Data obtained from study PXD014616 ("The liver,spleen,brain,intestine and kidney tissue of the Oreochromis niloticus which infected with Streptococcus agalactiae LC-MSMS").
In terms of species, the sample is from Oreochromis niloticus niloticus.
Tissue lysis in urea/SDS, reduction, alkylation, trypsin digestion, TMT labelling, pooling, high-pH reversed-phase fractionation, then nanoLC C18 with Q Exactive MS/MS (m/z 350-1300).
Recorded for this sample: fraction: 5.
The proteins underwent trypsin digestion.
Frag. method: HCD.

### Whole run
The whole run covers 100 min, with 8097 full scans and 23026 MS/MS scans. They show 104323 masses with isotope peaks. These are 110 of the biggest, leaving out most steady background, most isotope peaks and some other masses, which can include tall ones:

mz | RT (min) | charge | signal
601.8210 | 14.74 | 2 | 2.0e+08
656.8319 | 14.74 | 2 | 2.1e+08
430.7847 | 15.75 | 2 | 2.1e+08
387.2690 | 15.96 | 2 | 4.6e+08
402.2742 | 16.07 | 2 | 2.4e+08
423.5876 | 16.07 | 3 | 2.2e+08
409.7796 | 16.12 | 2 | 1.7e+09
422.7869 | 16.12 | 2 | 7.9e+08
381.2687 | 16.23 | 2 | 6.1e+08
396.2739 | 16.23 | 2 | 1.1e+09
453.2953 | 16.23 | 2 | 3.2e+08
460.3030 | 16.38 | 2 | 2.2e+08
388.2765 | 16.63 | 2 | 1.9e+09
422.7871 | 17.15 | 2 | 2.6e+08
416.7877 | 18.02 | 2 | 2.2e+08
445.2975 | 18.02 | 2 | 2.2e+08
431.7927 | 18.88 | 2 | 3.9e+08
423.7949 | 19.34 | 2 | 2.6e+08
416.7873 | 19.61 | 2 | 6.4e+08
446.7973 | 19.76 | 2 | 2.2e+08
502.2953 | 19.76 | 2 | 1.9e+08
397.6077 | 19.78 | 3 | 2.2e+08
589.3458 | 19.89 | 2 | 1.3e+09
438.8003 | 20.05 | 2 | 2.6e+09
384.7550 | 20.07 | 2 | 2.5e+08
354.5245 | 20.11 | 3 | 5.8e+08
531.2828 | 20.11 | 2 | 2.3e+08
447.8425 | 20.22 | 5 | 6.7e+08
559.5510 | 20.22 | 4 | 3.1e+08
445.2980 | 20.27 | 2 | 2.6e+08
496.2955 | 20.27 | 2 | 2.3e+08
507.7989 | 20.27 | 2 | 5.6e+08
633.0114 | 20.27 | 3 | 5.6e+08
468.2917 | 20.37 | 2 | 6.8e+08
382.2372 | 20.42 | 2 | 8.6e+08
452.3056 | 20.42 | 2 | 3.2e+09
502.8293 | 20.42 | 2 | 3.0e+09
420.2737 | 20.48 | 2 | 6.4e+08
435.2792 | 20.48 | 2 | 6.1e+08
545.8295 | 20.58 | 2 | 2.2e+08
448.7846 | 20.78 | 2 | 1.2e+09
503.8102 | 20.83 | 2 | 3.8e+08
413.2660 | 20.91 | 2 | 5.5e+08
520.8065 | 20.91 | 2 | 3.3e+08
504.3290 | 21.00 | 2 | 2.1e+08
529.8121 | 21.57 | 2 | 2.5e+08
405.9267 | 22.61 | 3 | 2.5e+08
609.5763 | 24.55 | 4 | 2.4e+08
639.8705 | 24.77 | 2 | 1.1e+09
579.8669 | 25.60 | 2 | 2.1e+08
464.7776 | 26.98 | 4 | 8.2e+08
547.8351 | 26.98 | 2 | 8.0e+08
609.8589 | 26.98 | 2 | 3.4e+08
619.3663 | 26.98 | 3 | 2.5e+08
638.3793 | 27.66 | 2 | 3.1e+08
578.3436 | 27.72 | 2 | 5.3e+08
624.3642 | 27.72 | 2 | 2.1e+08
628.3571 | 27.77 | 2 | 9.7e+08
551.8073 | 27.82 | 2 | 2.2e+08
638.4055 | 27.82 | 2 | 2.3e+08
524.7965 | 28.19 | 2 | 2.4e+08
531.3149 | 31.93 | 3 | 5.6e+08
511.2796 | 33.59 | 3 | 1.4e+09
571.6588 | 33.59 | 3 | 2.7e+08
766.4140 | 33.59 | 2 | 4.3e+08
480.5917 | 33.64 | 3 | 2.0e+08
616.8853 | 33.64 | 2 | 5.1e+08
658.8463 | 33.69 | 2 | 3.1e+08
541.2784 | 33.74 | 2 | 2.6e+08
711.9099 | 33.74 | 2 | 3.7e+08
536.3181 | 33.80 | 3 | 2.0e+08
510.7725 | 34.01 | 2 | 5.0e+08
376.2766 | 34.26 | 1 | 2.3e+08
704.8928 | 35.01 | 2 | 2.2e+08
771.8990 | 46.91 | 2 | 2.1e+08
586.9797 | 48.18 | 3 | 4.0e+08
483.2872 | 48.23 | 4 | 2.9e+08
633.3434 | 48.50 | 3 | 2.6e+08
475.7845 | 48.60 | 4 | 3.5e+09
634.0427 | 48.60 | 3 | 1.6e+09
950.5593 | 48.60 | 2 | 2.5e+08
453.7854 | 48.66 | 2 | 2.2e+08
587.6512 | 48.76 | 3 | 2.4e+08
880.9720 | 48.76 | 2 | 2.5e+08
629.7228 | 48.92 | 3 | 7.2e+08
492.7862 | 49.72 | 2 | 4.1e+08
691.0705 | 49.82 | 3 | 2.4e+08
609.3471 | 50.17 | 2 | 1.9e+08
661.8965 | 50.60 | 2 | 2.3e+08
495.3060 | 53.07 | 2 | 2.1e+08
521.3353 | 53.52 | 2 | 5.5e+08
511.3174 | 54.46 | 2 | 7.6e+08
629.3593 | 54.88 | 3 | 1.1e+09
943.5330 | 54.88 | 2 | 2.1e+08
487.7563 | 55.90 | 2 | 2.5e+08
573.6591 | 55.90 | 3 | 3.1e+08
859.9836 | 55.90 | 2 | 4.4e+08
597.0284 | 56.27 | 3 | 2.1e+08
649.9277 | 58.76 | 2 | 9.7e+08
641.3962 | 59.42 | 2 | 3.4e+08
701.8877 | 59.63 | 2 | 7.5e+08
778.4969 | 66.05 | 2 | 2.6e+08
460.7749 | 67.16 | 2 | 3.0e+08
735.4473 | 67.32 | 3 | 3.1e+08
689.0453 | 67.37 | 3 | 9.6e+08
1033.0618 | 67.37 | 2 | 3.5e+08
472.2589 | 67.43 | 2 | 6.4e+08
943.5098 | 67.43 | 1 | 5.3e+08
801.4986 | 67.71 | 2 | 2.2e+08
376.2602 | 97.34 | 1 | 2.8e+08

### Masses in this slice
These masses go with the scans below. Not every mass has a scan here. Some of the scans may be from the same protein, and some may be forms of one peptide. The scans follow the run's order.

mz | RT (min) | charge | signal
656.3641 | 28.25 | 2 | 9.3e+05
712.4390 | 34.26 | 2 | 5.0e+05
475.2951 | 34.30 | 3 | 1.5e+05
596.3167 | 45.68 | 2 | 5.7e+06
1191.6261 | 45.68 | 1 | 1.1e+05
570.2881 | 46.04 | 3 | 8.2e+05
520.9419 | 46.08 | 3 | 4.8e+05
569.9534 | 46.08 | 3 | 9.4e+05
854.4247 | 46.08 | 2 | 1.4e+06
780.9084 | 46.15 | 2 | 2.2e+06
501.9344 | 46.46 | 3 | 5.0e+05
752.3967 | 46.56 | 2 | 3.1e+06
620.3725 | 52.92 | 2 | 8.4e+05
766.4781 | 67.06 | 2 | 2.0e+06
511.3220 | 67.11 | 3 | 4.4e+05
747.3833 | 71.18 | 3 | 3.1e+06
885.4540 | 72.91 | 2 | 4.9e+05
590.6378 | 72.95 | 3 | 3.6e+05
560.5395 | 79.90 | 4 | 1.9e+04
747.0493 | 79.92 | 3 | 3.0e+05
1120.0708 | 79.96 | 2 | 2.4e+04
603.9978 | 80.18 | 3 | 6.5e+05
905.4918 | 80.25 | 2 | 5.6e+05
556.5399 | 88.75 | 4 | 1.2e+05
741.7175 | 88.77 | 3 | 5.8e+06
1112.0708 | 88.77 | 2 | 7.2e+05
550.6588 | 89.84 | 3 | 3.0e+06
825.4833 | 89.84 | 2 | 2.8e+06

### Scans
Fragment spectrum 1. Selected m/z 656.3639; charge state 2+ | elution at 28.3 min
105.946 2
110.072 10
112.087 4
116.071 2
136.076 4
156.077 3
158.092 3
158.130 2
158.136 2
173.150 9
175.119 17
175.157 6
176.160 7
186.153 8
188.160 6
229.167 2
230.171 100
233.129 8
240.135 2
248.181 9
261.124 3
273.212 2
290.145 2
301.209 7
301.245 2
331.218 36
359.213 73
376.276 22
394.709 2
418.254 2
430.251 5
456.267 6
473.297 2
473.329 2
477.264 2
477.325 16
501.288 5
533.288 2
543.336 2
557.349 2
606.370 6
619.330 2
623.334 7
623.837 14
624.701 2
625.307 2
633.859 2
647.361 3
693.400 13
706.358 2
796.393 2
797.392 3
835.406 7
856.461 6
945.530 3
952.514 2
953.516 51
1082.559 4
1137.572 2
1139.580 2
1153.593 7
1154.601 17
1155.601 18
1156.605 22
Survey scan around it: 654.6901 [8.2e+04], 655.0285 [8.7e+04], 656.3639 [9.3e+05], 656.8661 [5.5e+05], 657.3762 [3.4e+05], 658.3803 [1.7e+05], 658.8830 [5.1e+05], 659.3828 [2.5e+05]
Top candidate: (+229.16)-EPYSETK(+229.16)
How sure: 99%
Source protein: Myb-like domain-containing protein (ttf1, A0A669D672)
Peak annotations: y1+ +K(+229.16) = 376.276; y2+ +T = 477.325; y3+ +E = 606.370; y4+ +S = 693.400; y5+ +Y = 856.461; y6+ +P = 953.516; y6++ = 477.264; b1+ +(+229.16)-E = 359.213; b2+ +P = 456.267; b3+ +Y = 619.330; b4+ +S = 706.358; b5+ +E = 835.406; a1+ = 331.218; precursor-H2O++ = 647.361; internal PY-CO = 233.129; internal PY = 261.124; Imm-Y = 136.076; whole tag = 230.171

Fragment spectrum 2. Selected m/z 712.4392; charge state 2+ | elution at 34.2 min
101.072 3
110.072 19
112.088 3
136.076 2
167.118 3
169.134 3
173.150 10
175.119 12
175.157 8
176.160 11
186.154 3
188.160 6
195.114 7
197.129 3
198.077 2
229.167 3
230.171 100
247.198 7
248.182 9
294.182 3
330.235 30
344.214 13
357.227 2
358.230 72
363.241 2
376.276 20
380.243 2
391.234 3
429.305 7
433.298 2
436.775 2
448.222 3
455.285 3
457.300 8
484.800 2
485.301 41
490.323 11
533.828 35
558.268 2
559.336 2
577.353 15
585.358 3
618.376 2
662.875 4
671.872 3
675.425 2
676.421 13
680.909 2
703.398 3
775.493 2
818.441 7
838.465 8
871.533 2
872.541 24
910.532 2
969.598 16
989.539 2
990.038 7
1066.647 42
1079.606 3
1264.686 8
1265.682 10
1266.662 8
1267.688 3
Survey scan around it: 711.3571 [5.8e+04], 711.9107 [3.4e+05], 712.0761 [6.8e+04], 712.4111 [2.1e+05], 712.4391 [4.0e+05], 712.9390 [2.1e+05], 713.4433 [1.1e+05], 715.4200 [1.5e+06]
Top candidate: (+229.16)-QPPPVVSGGK(+229.16)
How sure: 99%
Source protein: Nuclear cap-binding protein subunit 3 (NCBP3, I3JKH5)
Peak annotations: y1+ +K(+229.16) = 376.276; y2+ +G = 433.298; y3+ +G = 490.323; y4+ +S = 577.353; y5+ +V = 676.421; y6+ +V = 775.493; y7+ +P = 872.541; y7++ = 436.775; y8+ +P = 969.598; y8++ = 485.301; y9+ +P = 1066.647; y9++ = 533.828; b1+ +(+229.16)-Q = 358.230; b2+ +P = 455.285; y4-H2O+ = 559.336; a1+ = 330.235; internal PP-CO = 167.118; internal PV-CO = 169.134; internal PP = 195.114; internal PV = 197.129; internal PPV = 294.182; internal PPPV = 391.234; Imm-Q = 101.072; whole tag = 230.171
Probable co-eluting peptide: (+229.16)-NLQGYNQK(+229.16), charge 2, m/z 711.91; its peaks: b2+ = 457.300; b3+ = 585.358; y3+ = 618.376; y5+ = 838.465; y7+ = 1079.606

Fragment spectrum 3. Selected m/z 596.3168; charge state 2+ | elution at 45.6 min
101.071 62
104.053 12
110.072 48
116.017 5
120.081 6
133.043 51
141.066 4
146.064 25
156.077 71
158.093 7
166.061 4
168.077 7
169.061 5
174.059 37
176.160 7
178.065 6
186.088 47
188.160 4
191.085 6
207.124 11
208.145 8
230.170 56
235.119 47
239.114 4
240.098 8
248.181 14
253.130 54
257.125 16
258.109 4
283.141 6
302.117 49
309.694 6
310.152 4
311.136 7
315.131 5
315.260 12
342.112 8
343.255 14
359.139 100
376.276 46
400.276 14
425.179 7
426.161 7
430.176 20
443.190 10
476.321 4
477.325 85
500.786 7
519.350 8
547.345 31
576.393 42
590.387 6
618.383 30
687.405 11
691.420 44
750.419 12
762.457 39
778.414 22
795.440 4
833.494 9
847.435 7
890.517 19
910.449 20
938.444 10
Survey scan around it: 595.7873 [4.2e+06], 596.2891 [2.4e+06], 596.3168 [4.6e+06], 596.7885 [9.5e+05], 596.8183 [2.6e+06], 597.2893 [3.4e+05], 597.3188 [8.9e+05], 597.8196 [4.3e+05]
Top candidate: (+42.01)-MQGAADVTK(+229.16)
How sure: 99%
Source protein: Reticulon (RTN1, A0A669ECE7)
Peak annotations: y1+ +K(+229.16) = 376.276; y2+ +T = 477.325; y3+ +V = 576.393; y4+ +D = 691.420; y5+ +A = 762.457; y6+ +A = 833.494; y7+ +G = 890.517; b1+ +(+42.01)-M = 174.059; b2+ +Q = 302.117; b3+ +G = 359.139; b4+ +A = 430.176; y8-H2O++ = 500.786; b3-NH3+ = 342.112; a1+ = 146.064; internal QGA = 257.125; internal AAD = 258.109; internal GAAD = 315.131; Imm-Q = 101.071; Imm-M = 104.053; whole tag = 230.170

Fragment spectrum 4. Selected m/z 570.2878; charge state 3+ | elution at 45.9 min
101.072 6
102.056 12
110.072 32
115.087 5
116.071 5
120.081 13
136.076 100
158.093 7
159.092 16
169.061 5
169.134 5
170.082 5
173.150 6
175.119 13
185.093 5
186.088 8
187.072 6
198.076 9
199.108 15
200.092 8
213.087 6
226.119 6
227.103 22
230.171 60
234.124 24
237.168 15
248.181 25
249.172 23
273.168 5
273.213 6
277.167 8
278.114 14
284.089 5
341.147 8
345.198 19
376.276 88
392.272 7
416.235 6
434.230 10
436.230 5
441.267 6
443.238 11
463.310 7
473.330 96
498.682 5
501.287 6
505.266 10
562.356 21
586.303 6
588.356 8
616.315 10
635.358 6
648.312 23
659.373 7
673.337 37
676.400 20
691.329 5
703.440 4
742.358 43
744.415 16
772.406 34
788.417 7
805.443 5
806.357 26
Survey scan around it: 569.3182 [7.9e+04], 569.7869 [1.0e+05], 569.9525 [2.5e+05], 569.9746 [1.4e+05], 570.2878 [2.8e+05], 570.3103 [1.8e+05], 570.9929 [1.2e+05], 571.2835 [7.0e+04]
Top candidate: (+229.16)-M(+15.99)GAEGDPENWK(+229.16) isolated at M+1
How sure: 99%
Source protein: L-lactate dehydrogenase (LDHA, A0A669ERP8)
Peak annotations: y1+ +K(+229.16) = 376.276; y2+ +W = 562.356; y3+ +N = 676.400; y4+ +E = 805.443; b2+ +(+229.16)-M(+15.99)G = 434.230; b3+ +A = 505.266; b5+ +EG = 691.329; b6+ +D = 806.357; y2-NH3++ = 273.168; y3-NH3+ = 659.373; y4-NH3+ = 788.417; y5-NH3++ = 443.238; b3-CH4SO+ = 441.267; b6-CH4SO+ = 742.358; internal PEN = 341.147; Imm-E = 102.056; Imm-W = 159.092; whole tag = 230.171

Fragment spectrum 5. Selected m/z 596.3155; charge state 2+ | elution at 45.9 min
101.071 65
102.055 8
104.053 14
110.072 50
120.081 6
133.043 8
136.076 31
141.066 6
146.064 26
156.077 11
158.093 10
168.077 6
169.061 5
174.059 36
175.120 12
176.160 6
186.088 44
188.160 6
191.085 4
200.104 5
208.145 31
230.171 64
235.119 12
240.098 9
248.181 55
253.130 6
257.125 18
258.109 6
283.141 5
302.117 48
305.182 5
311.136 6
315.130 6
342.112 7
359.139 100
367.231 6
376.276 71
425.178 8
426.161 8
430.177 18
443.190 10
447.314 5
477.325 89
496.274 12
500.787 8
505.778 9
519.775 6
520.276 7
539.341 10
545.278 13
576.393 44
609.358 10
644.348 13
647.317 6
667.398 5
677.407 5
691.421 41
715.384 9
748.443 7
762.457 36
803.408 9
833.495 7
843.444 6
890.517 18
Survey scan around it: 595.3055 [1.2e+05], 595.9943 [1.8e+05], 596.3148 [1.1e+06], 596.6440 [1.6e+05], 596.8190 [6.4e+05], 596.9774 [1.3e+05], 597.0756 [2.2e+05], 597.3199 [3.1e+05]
Same precursor as scan 3 and at about the same time. Shared peaks include that scan's b4+, y1+, y2+, y3+, y4+, y5+, y6+ and y7+.
Top candidate: (+42.01)-MQGAADVTK(+229.16)
How sure: 99%
Source protein: Reticulon (RTN1, A0A669ECE7)
Peak annotations: y1+ +K(+229.16) = 376.276; y2+ +T = 477.325; y3+ +V = 576.393; y4+ +D = 691.421; y5+ +A = 762.457; y6+ +A = 833.495; y7+ +G = 890.517; b1+ +(+42.01)-M = 174.059; b2+ +Q = 302.117; b3+ +G = 359.139; b4+ +A = 430.177; y8-H2O++ = 500.787; b3-NH3+ = 342.112; a1+ = 146.064; internal QG-CO = 158.093; internal QG = 186.088; internal GAA = 200.104; internal QGA = 257.125; internal AAD = 258.109; internal GAAD = 315.130; Imm-Q = 101.071; Imm-M = 104.053; whole tag = 230.171

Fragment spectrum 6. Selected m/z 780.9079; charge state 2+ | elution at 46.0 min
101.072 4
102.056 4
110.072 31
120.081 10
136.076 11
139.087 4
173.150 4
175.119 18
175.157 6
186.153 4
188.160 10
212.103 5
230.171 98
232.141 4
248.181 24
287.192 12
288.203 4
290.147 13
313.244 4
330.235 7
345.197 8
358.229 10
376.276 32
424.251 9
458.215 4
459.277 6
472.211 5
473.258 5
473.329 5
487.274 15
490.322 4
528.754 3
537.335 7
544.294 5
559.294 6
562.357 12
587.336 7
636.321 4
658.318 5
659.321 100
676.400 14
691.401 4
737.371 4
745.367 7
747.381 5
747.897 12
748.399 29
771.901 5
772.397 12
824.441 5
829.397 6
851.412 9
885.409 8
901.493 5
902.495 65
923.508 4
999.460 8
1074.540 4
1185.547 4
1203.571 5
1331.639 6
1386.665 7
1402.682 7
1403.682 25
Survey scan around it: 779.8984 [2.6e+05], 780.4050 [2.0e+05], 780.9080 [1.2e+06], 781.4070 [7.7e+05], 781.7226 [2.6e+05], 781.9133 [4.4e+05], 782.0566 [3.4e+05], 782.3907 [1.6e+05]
Top candidate: (+229.16)-GAEGDPENWK(+229.16)
How sure: 99%
Source protein: L-lactate dehydrogenase (LDHA, A0A669ERP8)
Peak annotations: y1+ +K(+229.16) = 376.276; y2+ +W = 562.357; y3+ +N = 676.400; y5+ +PE = 902.495; y7+ +GD = 1074.540; b1+ +(+229.16)-G = 287.192; b2+ +A = 358.229; b3+ +E = 487.274; b4+ +G = 544.294; b5+ +D = 659.321; b7+ +PE = 885.409; b8+ +N = 999.460; b9+ +W = 1185.547; a2+ = 330.235; a3+ = 459.277; precursor-H2O++ = 771.901; precursor-NH3++ = 772.397; Imm-E = 102.056; whole tag = 230.171

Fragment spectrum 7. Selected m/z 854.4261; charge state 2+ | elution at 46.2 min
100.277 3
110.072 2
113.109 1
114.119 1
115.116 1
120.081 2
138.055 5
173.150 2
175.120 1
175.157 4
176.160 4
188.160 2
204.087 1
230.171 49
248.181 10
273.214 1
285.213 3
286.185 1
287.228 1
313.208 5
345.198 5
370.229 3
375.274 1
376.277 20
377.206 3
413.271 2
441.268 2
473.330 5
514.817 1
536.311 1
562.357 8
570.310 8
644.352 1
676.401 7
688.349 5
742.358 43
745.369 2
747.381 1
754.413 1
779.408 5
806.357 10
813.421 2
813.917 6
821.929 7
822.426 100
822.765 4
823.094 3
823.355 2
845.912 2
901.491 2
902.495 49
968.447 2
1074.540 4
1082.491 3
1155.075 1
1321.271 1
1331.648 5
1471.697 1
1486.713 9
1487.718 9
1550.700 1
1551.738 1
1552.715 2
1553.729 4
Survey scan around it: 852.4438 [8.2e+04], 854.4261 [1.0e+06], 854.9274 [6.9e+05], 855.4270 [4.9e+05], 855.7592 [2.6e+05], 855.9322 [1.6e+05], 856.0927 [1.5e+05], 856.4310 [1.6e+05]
Compared with scan 6, the neutral mass is about 147.04 Da heavier. Recurring here: scan 6's y1+, y2+, y3+, y5+ and y7+. Shifted by that mass: scan 6's b5+ to 806.357 (b6+ here).
Top candidate: (+229.16)-M(+15.99)GAEGDPENWK(+229.16)
How sure: 99%
Source protein: L-lactate dehydrogenase (LDHA, A0A669ERP8)
Peak annotations: y1+ +K(+229.16) = 376.277; y2+ +W = 562.357; y3+ +N = 676.401; y5+ +PE = 902.495; y7+ +GD = 1074.540; y10+ +GAE = 1331.648; b1+ +(+229.16)-M(+15.99) = 377.206; b6+ = 806.357; b2-CH4SO+ = 370.229; b3-CH4SO+ = 441.268; b4-CH4SO+ = 570.310; b6-CH4SO+ = 742.358; b9-CH4SO+ = 1082.491; precursor-CH4SO++ = 822.426; precursor-NH3++ = 845.912; whole tag = 230.171

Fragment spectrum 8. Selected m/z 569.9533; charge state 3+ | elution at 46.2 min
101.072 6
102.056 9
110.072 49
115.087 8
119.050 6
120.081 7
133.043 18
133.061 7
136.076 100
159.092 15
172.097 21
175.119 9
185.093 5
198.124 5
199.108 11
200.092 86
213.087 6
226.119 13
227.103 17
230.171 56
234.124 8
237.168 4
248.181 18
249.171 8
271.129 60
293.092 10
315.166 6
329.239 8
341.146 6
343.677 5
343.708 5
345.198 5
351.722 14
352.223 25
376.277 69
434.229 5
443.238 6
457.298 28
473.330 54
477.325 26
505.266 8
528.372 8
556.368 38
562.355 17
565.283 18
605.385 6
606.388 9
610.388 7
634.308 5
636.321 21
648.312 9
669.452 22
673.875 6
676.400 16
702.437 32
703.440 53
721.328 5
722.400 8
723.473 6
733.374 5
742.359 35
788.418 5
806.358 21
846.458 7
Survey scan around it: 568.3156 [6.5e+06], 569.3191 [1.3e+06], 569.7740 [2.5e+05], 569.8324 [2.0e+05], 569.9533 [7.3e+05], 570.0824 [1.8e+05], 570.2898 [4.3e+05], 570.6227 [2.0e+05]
Same neutral mass as scan 7, in a different charge state and at about the same time. Recurring here: that scan's b6+, y1+, y2+ and y3+.
Top candidate: (+229.16)-M(+15.99)GAEGDPENWK(+229.16)
How sure: 90%
Source protein: L-lactate dehydrogenase (LDHA, A0A669ERP8)
Peak annotations: y1+ +K(+229.16) = 376.277; y2+ +W = 562.355; y3+ +N = 676.400; b2+ +(+229.16)-M(+15.99)G = 434.229; b3+ +A = 505.266; b4+ +E = 634.308; b6+ +GD = 806.358; y4-NH3+ = 788.418; y5-NH3++ = 443.238; b6-CH4SO+ = 742.359; Imm-E = 102.056; Imm-W = 159.092; whole tag = 230.171

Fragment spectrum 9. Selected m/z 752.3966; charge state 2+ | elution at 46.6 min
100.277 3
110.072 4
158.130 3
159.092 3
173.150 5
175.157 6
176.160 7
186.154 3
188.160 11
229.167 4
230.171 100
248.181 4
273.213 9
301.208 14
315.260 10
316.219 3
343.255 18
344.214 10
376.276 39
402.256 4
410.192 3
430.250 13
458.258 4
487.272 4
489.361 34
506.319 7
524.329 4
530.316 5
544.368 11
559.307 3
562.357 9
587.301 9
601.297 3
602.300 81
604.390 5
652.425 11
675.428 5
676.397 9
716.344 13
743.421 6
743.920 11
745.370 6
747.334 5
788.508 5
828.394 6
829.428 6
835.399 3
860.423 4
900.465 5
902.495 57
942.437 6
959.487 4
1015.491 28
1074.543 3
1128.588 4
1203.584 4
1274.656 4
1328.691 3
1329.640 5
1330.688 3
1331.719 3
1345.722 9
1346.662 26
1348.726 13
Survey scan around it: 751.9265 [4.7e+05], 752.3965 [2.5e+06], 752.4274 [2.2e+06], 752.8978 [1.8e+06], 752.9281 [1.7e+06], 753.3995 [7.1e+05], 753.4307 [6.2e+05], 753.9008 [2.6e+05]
Compared with scan 6, the neutral mass is about 57.02 Da lighter. Shared peaks include that scan's y1+, y2+, y3+, y5+ and y7+. Moved by the same mass: that scan's b2+ to 301.208 (b1+ here), b3+ to 430.250 (b2+ here), b4+ to 487.272 (b3+ here), b5+ to 602.300 (b4+ here), b7+ to 828.394 (b6+ here).
Top candidate: (+229.16)-AEGDPENWK(+229.16)
How sure: 99%
Source protein: L-lactate dehydrogenase (LDHA, A0A669ERP8)
Peak annotations: y1+ +K(+229.16) = 376.276; y2+ +W = 562.357; y3+ +N = 676.397; y5+ +PE = 902.495; y7+ +GD = 1074.543; y8+ +E = 1203.584; b1+ +(+229.16)-A = 301.208; b2+ +E = 430.250; b3+ +G = 487.272; b4+ +D = 602.300; b6+ +PE = 828.394; b7+ +N = 942.437; a1+ = 273.213; a2+ = 402.256; Imm-W = 159.092; whole tag = 230.171

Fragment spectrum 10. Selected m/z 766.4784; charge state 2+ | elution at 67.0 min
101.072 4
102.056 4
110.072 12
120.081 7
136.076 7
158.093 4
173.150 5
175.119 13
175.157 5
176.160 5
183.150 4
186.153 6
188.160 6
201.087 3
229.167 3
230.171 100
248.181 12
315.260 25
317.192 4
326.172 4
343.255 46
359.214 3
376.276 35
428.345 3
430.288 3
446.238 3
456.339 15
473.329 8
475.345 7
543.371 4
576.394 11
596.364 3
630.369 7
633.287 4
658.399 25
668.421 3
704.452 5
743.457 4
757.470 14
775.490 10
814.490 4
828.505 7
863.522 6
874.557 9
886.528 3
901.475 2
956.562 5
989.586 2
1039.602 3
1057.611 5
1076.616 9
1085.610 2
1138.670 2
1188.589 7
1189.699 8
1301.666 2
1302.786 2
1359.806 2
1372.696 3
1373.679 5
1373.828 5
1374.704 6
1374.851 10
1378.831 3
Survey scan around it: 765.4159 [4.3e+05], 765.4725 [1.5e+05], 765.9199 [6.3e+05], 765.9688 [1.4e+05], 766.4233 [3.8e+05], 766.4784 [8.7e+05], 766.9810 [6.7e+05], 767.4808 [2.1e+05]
Top candidate: (+229.16)-LLSDVAQTVK(+229.16)
How sure: 99%
Source protein: Protein disulfide-isomerase A5 (PDIA5, A0A669EB53)
Peak annotations: y1+ +K(+229.16) = 376.276; y2+ +V = 475.345; y3+ +T = 576.394; y4+ +Q = 704.452; y5+ +A = 775.490; y6+ +V = 874.557; y7+ +D = 989.586; y8+ +S = 1076.616; y9+ +L = 1189.699; b1+ +(+229.16)-L = 343.255; b2+ +L = 456.339; b3+ +S = 543.371; b4+ +D = 658.399; b5+ +V = 757.470; b6+ +A = 828.505; b7+ +Q = 956.562; b8+ +T = 1057.611; b8-H2O+ = 1039.602; b9-H2O+ = 1138.670; a1+ = 315.260; a2+ = 428.345; Imm-Q = 101.072; whole tag = 230.171

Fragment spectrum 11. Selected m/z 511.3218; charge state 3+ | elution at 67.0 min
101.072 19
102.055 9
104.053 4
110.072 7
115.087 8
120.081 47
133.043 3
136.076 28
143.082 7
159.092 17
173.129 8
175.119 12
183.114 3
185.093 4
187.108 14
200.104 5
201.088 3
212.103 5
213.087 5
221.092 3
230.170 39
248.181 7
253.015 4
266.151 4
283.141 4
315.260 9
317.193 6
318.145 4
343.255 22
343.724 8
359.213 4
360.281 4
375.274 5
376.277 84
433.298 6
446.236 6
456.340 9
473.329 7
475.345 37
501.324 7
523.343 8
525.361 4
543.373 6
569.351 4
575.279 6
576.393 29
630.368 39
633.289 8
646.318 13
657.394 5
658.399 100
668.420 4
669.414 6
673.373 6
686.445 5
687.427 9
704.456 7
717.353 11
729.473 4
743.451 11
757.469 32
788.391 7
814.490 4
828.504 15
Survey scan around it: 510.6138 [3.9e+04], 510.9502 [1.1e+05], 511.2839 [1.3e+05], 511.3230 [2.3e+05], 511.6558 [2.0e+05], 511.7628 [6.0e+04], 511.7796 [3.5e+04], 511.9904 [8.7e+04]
The same neutral mass as scan 10, in a different charge state and at about the same time. Recurring here: that scan's b3+, b4+, b5+, b6+, y1+, y2+, y3+ and y4+.
Top candidate: (+229.16)-LLSDVAQTVK(+229.16)
How sure: 99%
Source protein: Protein disulfide-isomerase A5 (PDIA5, A0A669EB53)
Peak annotations: y1+ +K(+229.16) = 376.277; y2+ +V = 475.345; y3+ +T = 576.393; y4+ +Q = 704.456; b1+ +(+229.16)-L = 343.255; b2+ +L = 456.340; b3+ +S = 543.373; b4+ +D = 658.399; b5+ +V = 757.469; b6+ +A = 828.504; y4-H2O+ = 686.445; y4-NH3+ = 687.427; y4-H2O++ = 343.724; b3-H2O+ = 525.361; a1+ = 315.260; a5+ = 729.473; internal AQ = 200.104; Imm-Q = 101.072; whole tag = 230.170
Probable co-eluting peptide: (+229.16)-ISAEIAAAEEAAR, charge 3, m/z 510.95; its peaks: y1+ = 175.119; y3+ = 317.193; y4+ = 446.236; b3+ = 501.324; y5+ = 575.279; b4+ = 630.368; y6+ = 646.318; y7+ = 717.353; b5+ = 743.451; y8+ = 788.391; b6+ = 814.490

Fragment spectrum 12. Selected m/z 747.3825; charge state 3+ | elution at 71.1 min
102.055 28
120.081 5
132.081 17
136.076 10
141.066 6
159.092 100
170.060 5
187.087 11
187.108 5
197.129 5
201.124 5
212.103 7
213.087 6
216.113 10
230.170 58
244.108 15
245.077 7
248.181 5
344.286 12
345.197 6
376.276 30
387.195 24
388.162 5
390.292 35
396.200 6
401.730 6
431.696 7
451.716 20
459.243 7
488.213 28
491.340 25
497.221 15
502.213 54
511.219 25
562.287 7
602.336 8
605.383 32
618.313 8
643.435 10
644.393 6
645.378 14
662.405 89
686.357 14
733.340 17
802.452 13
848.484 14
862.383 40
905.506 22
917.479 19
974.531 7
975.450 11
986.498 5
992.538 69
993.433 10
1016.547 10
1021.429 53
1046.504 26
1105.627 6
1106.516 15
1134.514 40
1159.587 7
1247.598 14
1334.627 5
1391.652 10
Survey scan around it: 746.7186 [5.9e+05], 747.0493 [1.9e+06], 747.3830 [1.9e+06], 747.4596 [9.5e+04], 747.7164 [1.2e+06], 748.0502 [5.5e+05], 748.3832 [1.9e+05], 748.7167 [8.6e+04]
Top candidate: (+229.16)-DLC(+57.02)DELALVDVM(+15.99)EDK(+229.16) isolated at M+1
How sure: 90%
Source protein: L-lactate dehydrogenase (LDHA, A0A669ERP8)
Peak annotations: y1+ +K(+229.16) = 376.276; b1+ +(+229.16)-D = 345.197; b3+ +LC(+57.02) = 618.313; b4+ +D = 733.340; b5+ +E = 862.383; b7+ +LA = 1046.504; b8+ +L = 1159.587; y3-H2O+ = 602.336; y5-CH4SO+ = 802.452; y6-CH4SO+ = 917.479; y7-CH4SO+ = 1016.547; Imm-E = 102.055; whole tag = 230.170

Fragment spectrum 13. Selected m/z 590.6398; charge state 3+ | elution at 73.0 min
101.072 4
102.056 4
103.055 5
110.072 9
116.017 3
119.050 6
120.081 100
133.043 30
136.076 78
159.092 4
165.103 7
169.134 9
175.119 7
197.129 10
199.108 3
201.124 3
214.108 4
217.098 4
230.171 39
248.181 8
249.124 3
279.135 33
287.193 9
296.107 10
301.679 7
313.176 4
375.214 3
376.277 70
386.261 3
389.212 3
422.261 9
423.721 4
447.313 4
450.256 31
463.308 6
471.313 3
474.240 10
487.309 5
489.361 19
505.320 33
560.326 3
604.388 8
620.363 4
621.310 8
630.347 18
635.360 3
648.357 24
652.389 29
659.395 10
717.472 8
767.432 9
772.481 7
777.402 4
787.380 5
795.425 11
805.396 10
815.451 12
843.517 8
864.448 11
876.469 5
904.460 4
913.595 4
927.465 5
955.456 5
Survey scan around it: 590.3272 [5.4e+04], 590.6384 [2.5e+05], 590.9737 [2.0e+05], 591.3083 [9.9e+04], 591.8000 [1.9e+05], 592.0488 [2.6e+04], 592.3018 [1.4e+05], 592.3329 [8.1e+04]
Top candidate: (+229.16)-GYPTFC(+57.02)YFEK(+229.16)
How sure: 99%
Source protein: Protein disulfide-isomerase A5 (PDIA5, A0A669EB53)
Peak annotations: y1+ +K(+229.16) = 376.277; y2+ +E = 505.320; y3+ +F = 652.389; y4+ +Y = 815.451; b1+ +(+229.16)-G = 287.193; b2+ +Y = 450.256; b4+ +PT = 648.357; b5+ +F = 795.425; b6+ +C(+57.02) = 955.456; y2-H2O+ = 487.309; y3-NH3+ = 635.360; b4-H2O+ = 630.347; a2+ = 422.261; a4+ = 620.363; a5+ = 767.432; a6+ = 927.465; internal PT = 199.108; internal TF = 249.124; Imm-E = 102.056; Imm-F = 120.081; Imm-C(cam) = 133.043; Imm-Y = 136.076; whole tag = 230.171

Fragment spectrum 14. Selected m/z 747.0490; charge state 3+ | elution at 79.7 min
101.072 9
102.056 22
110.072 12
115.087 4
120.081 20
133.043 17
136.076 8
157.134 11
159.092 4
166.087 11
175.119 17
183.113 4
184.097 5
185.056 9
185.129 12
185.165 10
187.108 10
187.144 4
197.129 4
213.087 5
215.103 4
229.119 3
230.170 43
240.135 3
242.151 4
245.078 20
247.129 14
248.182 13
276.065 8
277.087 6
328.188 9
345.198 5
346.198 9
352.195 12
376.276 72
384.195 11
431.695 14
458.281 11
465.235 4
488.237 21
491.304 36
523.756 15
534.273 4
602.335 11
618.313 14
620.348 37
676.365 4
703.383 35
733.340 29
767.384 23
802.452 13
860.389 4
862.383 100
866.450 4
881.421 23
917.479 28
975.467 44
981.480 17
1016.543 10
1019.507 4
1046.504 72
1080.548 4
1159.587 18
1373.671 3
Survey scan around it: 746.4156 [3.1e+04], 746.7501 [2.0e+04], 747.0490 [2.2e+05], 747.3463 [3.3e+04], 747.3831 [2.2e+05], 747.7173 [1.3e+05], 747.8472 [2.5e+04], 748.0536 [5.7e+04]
Top candidate: (+229.16)-DLC(+57.02)DELALVDVM(+15.99)EDK(+229.16)
How sure: 99%
Source protein: L-lactate dehydrogenase (LDHA, A0A669ERP8)
Peak annotations: y1+ +K(+229.16) = 376.276; y2+ +D = 491.304; y3+ +E = 620.348; y4+ +M(+15.99) = 767.384; y4++ = 384.195; y5+ +V = 866.450; y6+ +D = 981.480; y7+ +V = 1080.548; b1+ +(+229.16)-D = 345.198; b2+ +L = 458.281; b3+ +C(+57.02) = 618.313; b4+ +D = 733.340; b5+ +E = 862.383; b6+ +L = 975.467; b7+ +A = 1046.504; b8+ +L = 1159.587; y3-H2O+ = 602.335; y4-CH4SO+ = 703.383; y4-CH4SO++ = 352.195; y5-CH4SO+ = 802.452; y6-CH4SO+ = 917.479; y7-CH4SO+ = 1016.543; internal LA-CO = 157.134; internal LA = 185.129; internal VD-CO = 187.108; internal VD = 215.103; internal DE = 245.078; internal C(+57.02)D = 276.065; internal M(+15.99)E = 277.087; internal LVD = 328.188; Imm-E = 102.056; Imm-C(cam) = 133.043; whole tag = 230.170

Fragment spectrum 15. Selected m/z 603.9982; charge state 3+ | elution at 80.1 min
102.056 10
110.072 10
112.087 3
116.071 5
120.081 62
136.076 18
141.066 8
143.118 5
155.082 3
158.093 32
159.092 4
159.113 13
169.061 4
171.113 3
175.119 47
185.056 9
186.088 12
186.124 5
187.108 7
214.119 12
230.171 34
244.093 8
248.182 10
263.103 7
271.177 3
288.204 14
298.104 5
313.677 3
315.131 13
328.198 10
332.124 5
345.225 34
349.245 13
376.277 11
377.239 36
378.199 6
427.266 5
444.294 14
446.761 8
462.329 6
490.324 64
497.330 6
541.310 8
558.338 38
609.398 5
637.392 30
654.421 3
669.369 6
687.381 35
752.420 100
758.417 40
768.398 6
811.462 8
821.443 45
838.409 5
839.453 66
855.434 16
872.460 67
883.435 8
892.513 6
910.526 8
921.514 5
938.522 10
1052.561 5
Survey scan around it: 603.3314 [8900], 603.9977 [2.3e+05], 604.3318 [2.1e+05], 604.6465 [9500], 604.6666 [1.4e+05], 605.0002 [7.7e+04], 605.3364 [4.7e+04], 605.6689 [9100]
Top candidate: (+229.16)-FLFDSVNAENVGLR
How sure: 99%
Source protein: Importin-5 (IPO5, A0A669BZD0)
Peak annotations: y1+ +R = 175.119; y2+ +L = 288.204; y3+ +G = 345.225; y4+ +V = 444.294; y5+ +N = 558.338; y6+ +E = 687.381; y7+ +A = 758.417; y8+ +N = 872.460; b1+ +(+229.16)-F = 377.239; b2+ +L = 490.324; b3+ +F = 637.392; b4+ +D = 752.420; b5+ +S = 839.453; b6+ +V = 938.522; b7+ +N = 1052.561; y1-NH3+ = 158.093; y2-NH3+ = 271.177; y3-NH3+ = 328.198; y4-NH3+ = 427.266; y5-NH3+ = 541.310; y6-H2O+ = 669.369; y8-NH3+ = 855.434; b5-H2O+ = 821.443; a1+ = 349.245; a2+ = 462.329; a3+ = 609.398; a5+ = 811.462; a6+ = 910.526; internal GL-CO = 143.118; internal SV-CO = 159.113; internal GL = 171.113; internal NA = 186.088; internal VN-CO = 186.124; internal SV = 187.108; internal VN = 214.119; internal EN = 244.093; internal FD = 263.103; internal NAE = 315.131; Imm-E = 102.056; Imm-R-NH3 = 112.087; Imm-F = 120.081; whole tag = 230.171

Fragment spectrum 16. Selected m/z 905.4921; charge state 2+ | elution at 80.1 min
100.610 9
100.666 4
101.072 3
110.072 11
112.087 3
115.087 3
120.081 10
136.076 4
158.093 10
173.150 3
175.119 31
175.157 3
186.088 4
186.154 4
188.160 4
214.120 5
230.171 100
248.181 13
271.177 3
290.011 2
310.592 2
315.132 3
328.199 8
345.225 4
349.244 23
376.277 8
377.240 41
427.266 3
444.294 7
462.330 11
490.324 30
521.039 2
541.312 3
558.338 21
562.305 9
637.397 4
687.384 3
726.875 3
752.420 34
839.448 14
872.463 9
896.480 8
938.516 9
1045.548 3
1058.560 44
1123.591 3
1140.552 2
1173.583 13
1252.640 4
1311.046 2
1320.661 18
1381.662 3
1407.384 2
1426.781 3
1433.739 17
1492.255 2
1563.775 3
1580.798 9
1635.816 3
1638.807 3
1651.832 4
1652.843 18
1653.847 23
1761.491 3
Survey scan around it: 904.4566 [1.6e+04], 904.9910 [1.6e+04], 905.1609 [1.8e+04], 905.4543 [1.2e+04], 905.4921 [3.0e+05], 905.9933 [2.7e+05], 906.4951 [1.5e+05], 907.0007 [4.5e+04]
Same neutral mass as scan 15, at another charge and at about the same time. Recurring here: that scan's b5+, b6+, y1+, y3+, y4+, y5+, y6+ and y8+.
Top candidate: (+229.16)-FLFDSVNAENVGLR
How sure: 99%
Source protein: Importin-5 (IPO5, A0A669BZD0)
Peak annotations: y1+ +R = 175.119; y3+ +GL = 345.225; y4+ +V = 444.294; y5+ +N = 558.338; y6+ +E = 687.384; y8+ +NA = 872.463; y10+ +SV = 1058.560; y11+ +D = 1173.583; y12+ +F = 1320.661; y13+ +L = 1433.739; b1+ +(+229.16)-F = 377.240; b2+ +L = 490.324; b3+ +F = 637.397; b4+ +D = 752.420; b5+ +S = 839.448; b6+ +V = 938.516; b8+ +NA = 1123.591; b9+ +E = 1252.640; y1-NH3+ = 158.093; y2-NH3+ = 271.177; y3-NH3+ = 328.199; y4-NH3+ = 427.266; y5-NH3+ = 541.312; a1+ = 349.244; a2+ = 462.330; precursor-H2O++ = 896.480; internal NA = 186.088; internal VN = 214.120; internal NAE = 315.132; Imm-R-NH3 = 112.087; Imm-F = 120.081; whole tag = 230.171

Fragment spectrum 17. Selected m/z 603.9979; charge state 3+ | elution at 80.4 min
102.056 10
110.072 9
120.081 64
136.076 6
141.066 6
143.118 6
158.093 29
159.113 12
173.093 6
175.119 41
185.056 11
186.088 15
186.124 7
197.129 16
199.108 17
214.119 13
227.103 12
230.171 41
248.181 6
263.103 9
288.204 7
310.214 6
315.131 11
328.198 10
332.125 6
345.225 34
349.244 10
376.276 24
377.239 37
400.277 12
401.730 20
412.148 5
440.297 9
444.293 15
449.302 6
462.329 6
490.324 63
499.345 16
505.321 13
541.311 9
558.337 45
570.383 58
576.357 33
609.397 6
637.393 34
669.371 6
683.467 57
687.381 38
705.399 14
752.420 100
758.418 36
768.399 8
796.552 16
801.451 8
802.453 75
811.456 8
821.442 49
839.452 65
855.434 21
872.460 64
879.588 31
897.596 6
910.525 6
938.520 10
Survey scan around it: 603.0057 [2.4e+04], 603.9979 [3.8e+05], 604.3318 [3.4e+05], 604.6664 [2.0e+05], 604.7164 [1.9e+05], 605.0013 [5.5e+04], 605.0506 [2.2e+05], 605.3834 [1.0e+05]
The same precursor as scan 15 and at about the same time. The peaks in common include scan 15's y1+, y2+, y3+, y4+, y5+, y6+, y7+ and y8+.
Top candidate: (+229.16)-FLFDSVNAENVGLR
How sure: 99%
Source protein: Importin-5 (IPO5, A0A669BZD0)
Peak annotations: y1+ +R = 175.119; y2+ +L = 288.204; y3+ +G = 345.225; y4+ +V = 444.293; y5+ +N = 558.337; y6+ +E = 687.381; y7+ +A = 758.418; y8+ +N = 872.460; b1+ +(+229.16)-F = 377.239; b2+ +L = 490.324; b3+ +F = 637.393; b4+ +D = 752.420; b5+ +S = 839.452; b6+ +V = 938.520; y1-NH3+ = 158.093; y3-NH3+ = 328.198; y5-NH3+ = 541.311; y6-H2O+ = 669.371; y8-NH3+ = 855.434; b5-H2O+ = 821.442; a1+ = 349.244; a2+ = 462.329; a3+ = 609.397; a5+ = 811.456; a6+ = 910.525; internal NA = 186.088; internal VN-CO = 186.124; internal VN = 214.119; internal FD = 263.103; internal NAE = 315.131; Imm-E = 102.056; Imm-F = 120.081; whole tag = 230.171
Probable co-eluting peptide: (+229.16)-AVVALLTIPEAEK(+229.16), charge 3, m/z 604.72; its peaks: y1+ = 376.276; b2+ = 400.277; b3+ = 499.345; y2+ = 505.321; b4+ = 570.383; y3+ = 576.357; b5+ = 683.467; y4+ = 705.399; b6+ = 796.552; y5+ = 802.453; b7+ = 897.596

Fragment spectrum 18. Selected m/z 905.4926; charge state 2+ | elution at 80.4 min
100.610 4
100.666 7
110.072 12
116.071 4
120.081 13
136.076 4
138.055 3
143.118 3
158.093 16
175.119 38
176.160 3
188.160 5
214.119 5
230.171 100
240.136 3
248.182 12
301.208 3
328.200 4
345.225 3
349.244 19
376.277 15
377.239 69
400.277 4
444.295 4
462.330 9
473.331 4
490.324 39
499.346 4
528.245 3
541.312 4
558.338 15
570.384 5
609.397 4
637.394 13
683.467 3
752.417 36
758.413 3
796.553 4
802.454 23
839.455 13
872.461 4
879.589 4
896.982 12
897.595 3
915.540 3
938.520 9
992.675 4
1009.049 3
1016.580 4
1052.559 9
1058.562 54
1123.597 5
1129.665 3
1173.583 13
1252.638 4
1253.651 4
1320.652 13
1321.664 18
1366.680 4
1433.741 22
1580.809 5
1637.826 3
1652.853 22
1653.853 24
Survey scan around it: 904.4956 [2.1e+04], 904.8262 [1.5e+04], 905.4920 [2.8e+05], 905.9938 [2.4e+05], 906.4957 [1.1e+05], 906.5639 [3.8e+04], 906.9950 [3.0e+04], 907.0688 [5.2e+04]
Same precursor as scan 16 and at about the same time. Shared peaks include scan 16's y3+, y4+, y5+, y8+, y10+, y11+, y12+ and y13+.
Top candidate: (+229.16)-FLFDSVNAENVGLR
How sure: 99%
Source protein: Importin-5 (IPO5, A0A669BZD0)
Peak annotations: y1+ +R = 175.119; y3+ +GL = 345.225; y4+ +V = 444.295; y5+ +N = 558.338; y7+ +AE = 758.413; y8+ +N = 872.461; y10+ +SV = 1058.562; y11+ +D = 1173.583; y12+ +F = 1320.652; y13+ +L = 1433.741; b1+ +(+229.16)-F = 377.239; b2+ +L = 490.324; b3+ +F = 637.394; b4+ +D = 752.417; b5+ +S = 839.455; b6+ +V = 938.520; b7+ +N = 1052.559; b8+ +A = 1123.597; b9+ +E = 1252.638; b10+ +N = 1366.680; y1-NH3+ = 158.093; y3-NH3+ = 328.200; y5-NH3+ = 541.312; a1+ = 349.244; a2+ = 462.330; a3+ = 609.397; precursor-NH3++ = 896.982; internal VN = 214.119; Imm-F = 120.081; whole tag = 230.171; b9+ M+1 = 1253.651; y12+ M+1 = 1321.664

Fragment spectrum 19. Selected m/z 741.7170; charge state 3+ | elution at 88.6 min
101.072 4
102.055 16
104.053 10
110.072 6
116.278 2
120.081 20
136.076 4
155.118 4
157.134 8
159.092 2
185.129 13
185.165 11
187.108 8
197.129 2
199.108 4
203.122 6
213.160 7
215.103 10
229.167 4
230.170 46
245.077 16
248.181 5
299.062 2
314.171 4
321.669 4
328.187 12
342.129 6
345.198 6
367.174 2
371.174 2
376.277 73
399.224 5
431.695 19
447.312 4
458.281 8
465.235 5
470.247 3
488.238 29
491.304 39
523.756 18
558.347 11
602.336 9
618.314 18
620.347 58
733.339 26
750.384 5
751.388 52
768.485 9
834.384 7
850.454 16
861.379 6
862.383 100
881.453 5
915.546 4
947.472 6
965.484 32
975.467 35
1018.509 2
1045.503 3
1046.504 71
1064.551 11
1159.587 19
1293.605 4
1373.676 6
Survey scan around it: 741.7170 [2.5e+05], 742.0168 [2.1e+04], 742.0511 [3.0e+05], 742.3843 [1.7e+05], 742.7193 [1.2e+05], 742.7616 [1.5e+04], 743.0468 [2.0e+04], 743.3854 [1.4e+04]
Relative to scan 14, the neutral mass is about 16.00 Da lighter. Shared peaks include that scan's b4+, b5+, b6+, b7+, b8+, y1+, y2+ and y3+. Moved by the same mass: scan 14's y4+ to 751.388, y5+ to 850.454, y6+ to 965.484, y7+ to 1064.551.
Top candidate: (+229.16)-DLC(+57.02)DELALVDVMEDK(+229.16)
How sure: 99%
Source protein: L-lactate dehydrogenase (LDHA, A0A669ERP8)
Peak annotations: y1+ +K(+229.16) = 376.277; y2+ +D = 491.304; y3+ +E = 620.347; y4+ +M = 751.388; y5+ +V = 850.454; y6+ +D = 965.484; y7+ +V = 1064.551; b1+ +(+229.16)-D = 345.198; b2+ +L = 458.281; b3+ +C(+57.02) = 618.314; b4+ +D = 733.339; b5+ +E = 862.383; b6+ +L = 975.467; b7+ +A = 1046.504; b8+ +L = 1159.587; b10+ +VD = 1373.676; y3-H2O+ = 602.336; y6-H2O+ = 947.472; a5+ = 834.384; a7+ = 1018.509; internal LA-CO = 157.134; internal LA = 185.129; internal LV-CO = 185.165; internal VD-CO = 187.108; internal LV = 213.160; internal VD = 215.103; internal DE = 245.077; internal ELA = 314.171; internal LVD = 328.187; internal ALVD = 399.224; Imm-E = 102.055; Imm-M = 104.053; whole tag = 230.170

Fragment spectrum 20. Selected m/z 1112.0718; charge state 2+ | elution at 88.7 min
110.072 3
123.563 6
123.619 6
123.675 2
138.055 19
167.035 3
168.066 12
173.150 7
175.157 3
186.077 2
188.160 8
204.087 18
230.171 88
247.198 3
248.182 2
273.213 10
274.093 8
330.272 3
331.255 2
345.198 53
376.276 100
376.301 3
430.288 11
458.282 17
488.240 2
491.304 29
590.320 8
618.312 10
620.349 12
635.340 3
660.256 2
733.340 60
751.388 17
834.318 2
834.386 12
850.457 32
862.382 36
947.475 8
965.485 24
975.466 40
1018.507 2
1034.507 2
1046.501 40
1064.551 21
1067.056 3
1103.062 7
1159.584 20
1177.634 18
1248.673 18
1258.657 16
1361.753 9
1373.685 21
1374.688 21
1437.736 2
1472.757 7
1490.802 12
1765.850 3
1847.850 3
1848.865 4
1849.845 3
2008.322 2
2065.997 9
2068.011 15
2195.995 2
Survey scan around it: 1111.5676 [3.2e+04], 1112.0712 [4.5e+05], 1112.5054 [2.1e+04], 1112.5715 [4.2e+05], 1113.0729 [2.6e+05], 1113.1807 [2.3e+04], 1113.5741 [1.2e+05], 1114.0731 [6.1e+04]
Same neutral mass as scan 19, in a different charge state and at about the same time. The peaks in common include scan 19's b10+, y1+, y2+, y3+, y4+, y5+, y6+ and y7+.
Top candidate: (+229.16)-DLC(+57.02)DELALVDVMEDK(+229.16)
How sure: 99%
Source protein: L-lactate dehydrogenase (LDHA, A0A669ERP8)
Peak annotations: y1+ +K(+229.16) = 376.276; y2+ +D = 491.304; y3+ +E = 620.349; y4+ +M = 751.388; y5+ +V = 850.457; y6+ +D = 965.485; y7+ +V = 1064.551; y8+ +L = 1177.634; y9+ +A = 1248.673; y10+ +L = 1361.753; y11+ +E = 1490.802; y13+ +C(+57.02)D = 1765.850; b1+ +(+229.16)-D = 345.198; b2+ +L = 458.282; b3+ +C(+57.02) = 618.312; b4+ +D = 733.340; b5+ +E = 862.382; b6+ +L = 975.466; b7+ +A = 1046.501; b8+ +L = 1159.584; b9+ +V = 1258.657; b10+ +D = 1373.685; b11+ +V = 1472.757; b14+ +MED = 1847.850; y6-H2O+ = 947.475; a2+ = 430.288; a3+ = 590.320; a5+ = 834.386; a7+ = 1018.507; precursor-H2O++ = 1103.062; whole tag = 230.171; b10+ M+1 = 1374.688; b14+ M+1 = 1848.865

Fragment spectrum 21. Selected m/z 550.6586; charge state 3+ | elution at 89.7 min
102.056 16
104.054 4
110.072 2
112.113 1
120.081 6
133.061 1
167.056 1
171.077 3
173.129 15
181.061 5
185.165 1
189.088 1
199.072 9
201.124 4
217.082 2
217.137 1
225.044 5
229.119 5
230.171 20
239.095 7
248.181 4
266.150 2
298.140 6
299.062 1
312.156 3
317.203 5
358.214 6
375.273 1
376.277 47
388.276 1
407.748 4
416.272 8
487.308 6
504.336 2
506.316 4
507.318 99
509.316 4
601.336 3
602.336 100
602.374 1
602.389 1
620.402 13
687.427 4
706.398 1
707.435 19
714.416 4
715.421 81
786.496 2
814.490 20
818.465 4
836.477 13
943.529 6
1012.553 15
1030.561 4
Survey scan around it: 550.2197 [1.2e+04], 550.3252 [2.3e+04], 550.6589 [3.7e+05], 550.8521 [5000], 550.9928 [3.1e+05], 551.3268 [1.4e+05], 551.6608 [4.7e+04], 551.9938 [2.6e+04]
Top candidate: (+229.16)-SVADLVESIMK(+229.16)
How sure: 99%
Source protein: L-lactate dehydrogenase (LDHA, A0A669ERP8)
Peak annotations: y1+ +K(+229.16) = 376.277; y2+ +M = 507.318; y3+ +I = 620.402; y4+ +S = 707.435; y5+ +E = 836.477; b1+ +(+229.16)-S = 317.203; b2+ +V = 416.272; b3+ +A = 487.308; b4+ +D = 602.336; b5+ +L = 715.421; b6+ +V = 814.490; b7+ +E = 943.529; b8+ +S = 1030.561; y3-H2O+ = 602.389; y5-H2O+ = 818.465; b8-H2O+ = 1012.553; a2+ = 388.276; a5+ = 687.427; a6+ = 786.496; internal SI-CO = 173.129; internal ES-CO = 189.088; internal ES-H2O = 199.072; internal SI = 201.124; internal ES = 217.082; internal DL = 229.119; Imm-E = 102.056; Imm-M = 104.054; whole tag = 230.171

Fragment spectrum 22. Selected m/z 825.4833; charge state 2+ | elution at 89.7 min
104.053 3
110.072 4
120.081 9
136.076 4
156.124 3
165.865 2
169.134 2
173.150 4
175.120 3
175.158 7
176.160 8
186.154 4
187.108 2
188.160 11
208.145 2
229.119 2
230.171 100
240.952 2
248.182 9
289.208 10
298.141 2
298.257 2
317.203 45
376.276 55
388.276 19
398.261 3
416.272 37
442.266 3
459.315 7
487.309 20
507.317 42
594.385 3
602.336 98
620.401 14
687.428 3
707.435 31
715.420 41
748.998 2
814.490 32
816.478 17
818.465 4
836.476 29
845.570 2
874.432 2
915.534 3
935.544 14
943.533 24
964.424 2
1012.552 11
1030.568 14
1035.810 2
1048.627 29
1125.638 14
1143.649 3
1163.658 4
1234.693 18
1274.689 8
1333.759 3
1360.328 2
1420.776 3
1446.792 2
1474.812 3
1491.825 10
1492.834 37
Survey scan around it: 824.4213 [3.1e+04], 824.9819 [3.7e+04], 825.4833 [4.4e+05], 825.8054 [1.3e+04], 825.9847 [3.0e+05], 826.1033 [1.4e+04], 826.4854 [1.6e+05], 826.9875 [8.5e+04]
The same neutral mass as scan 21, at another charge and at about the same time. Recurring here: that scan's b6+, b7+, b8+, y1+, y2+, y3+, y4+ and y5+.
Top candidate: (+229.16)-SVADLVESIMK(+229.16)
How sure: 99%
Source protein: L-lactate dehydrogenase (LDHA, A0A669ERP8)
Peak annotations: y1+ +K(+229.16) = 376.276; y2+ +M = 507.317; y3+ +I = 620.401; y4+ +S = 707.435; y5+ +E = 836.476; y6+ +V = 935.544; y7+ +L = 1048.627; y8+ +D = 1163.658; y9+ +A = 1234.693; y10+ +V = 1333.759; b1+ +(+229.16)-S = 317.203; b2+ +V = 416.272; b3+ +A = 487.309; b4+ +D = 602.336; b5+ +L = 715.420; b6+ +V = 814.490; b7+ +E = 943.533; b8+ +S = 1030.568; b9+ +I = 1143.649; b10+ +M = 1274.689; y5-H2O+ = 818.465; b2-H2O+ = 398.261; b8-H2O+ = 1012.552; b9-H2O+ = 1125.638; a1+ = 289.208; a2+ = 388.276; a3+ = 459.315; a5+ = 687.428; a7+ = 915.534; precursor-H2O++ = 816.478; internal DL = 229.119; Imm-M = 104.053; whole tag = 230.171

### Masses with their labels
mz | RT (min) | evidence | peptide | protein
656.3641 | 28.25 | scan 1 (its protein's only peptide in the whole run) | (+229.16)-EPYSETK(+229.16) | ttf1 (rests on one peptide)
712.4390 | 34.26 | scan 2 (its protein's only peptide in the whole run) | (+229.16)-QPPPVVSGGK(+229.16) | NCBP3 (rests on one peptide)
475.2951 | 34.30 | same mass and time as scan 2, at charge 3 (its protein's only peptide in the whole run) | (+229.16)-QPPPVVSGGK(+229.16) | NCBP3 (rests on one peptide)
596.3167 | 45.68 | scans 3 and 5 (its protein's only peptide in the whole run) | (+42.01)-MQGAADVTK(+229.16) | RTN1 (rests on one peptide)
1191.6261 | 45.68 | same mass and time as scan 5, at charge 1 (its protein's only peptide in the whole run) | (+42.01)-MQGAADVTK(+229.16) | RTN1 (rests on one peptide)
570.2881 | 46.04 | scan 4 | (+229.16)-M(+15.99)GAEGDPENWK(+229.16) isolated at M+1 | LDHA
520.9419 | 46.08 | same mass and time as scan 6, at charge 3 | (+229.16)-GAEGDPENWK(+229.16) | LDHA
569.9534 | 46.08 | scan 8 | (+229.16)-M(+15.99)GAEGDPENWK(+229.16) | LDHA
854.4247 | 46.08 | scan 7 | (+229.16)-M(+15.99)GAEGDPENWK(+229.16) | LDHA
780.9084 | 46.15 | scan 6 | (+229.16)-GAEGDPENWK(+229.16) | LDHA
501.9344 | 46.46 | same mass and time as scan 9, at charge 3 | (+229.16)-AEGDPENWK(+229.16) | LDHA
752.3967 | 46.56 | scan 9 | (+229.16)-AEGDPENWK(+229.16) | LDHA
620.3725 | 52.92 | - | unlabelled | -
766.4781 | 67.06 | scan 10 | (+229.16)-LLSDVAQTVK(+229.16) | PDIA5
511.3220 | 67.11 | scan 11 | (+229.16)-LLSDVAQTVK(+229.16) | PDIA5
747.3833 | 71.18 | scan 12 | (+229.16)-DLC(+57.02)DELALVDVM(+15.99)EDK(+229.16) isolated at M+1 | LDHA
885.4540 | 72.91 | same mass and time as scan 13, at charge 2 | (+229.16)-GYPTFC(+57.02)YFEK(+229.16) | PDIA5
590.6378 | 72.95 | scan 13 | (+229.16)-GYPTFC(+57.02)YFEK(+229.16) | PDIA5
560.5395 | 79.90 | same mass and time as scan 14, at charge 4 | (+229.16)-DLC(+57.02)DELALVDVM(+15.99)EDK(+229.16) | LDHA
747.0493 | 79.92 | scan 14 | (+229.16)-DLC(+57.02)DELALVDVM(+15.99)EDK(+229.16) | LDHA
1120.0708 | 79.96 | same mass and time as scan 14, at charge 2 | (+229.16)-DLC(+57.02)DELALVDVM(+15.99)EDK(+229.16) | LDHA
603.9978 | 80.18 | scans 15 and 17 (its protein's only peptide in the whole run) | (+229.16)-FLFDSVNAENVGLR | IPO5 (rests on one peptide)
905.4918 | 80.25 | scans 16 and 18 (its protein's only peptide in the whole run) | (+229.16)-FLFDSVNAENVGLR | IPO5 (rests on one peptide)
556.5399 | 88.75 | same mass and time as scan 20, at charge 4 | (+229.16)-DLC(+57.02)DELALVDVMEDK(+229.16) | LDHA
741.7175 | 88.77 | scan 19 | (+229.16)-DLC(+57.02)DELALVDVMEDK(+229.16) | LDHA
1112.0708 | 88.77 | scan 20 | (+229.16)-DLC(+57.02)DELALVDVMEDK(+229.16) | LDHA
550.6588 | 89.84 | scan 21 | (+229.16)-SVADLVESIMK(+229.16) | LDHA
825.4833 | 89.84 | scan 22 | (+229.16)-SVADLVESIMK(+229.16) | LDHA

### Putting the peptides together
- Scans 4, 6, 7, 8, 9, 12, 14, 19, 20, 21 and 22: 5 peptides of L-lactate dehydrogenase (LDHA, A0A669ERP8). These scans cover residues 62-76, 237-247 and 274-284 of its 351 residues.
- Scans 10, 11 and 13: 2 peptides of Protein disulfide-isomerase A5 (PDIA5, A0A669EB53). These scans cover residues 74-83 and 234-243 of its 528 residues.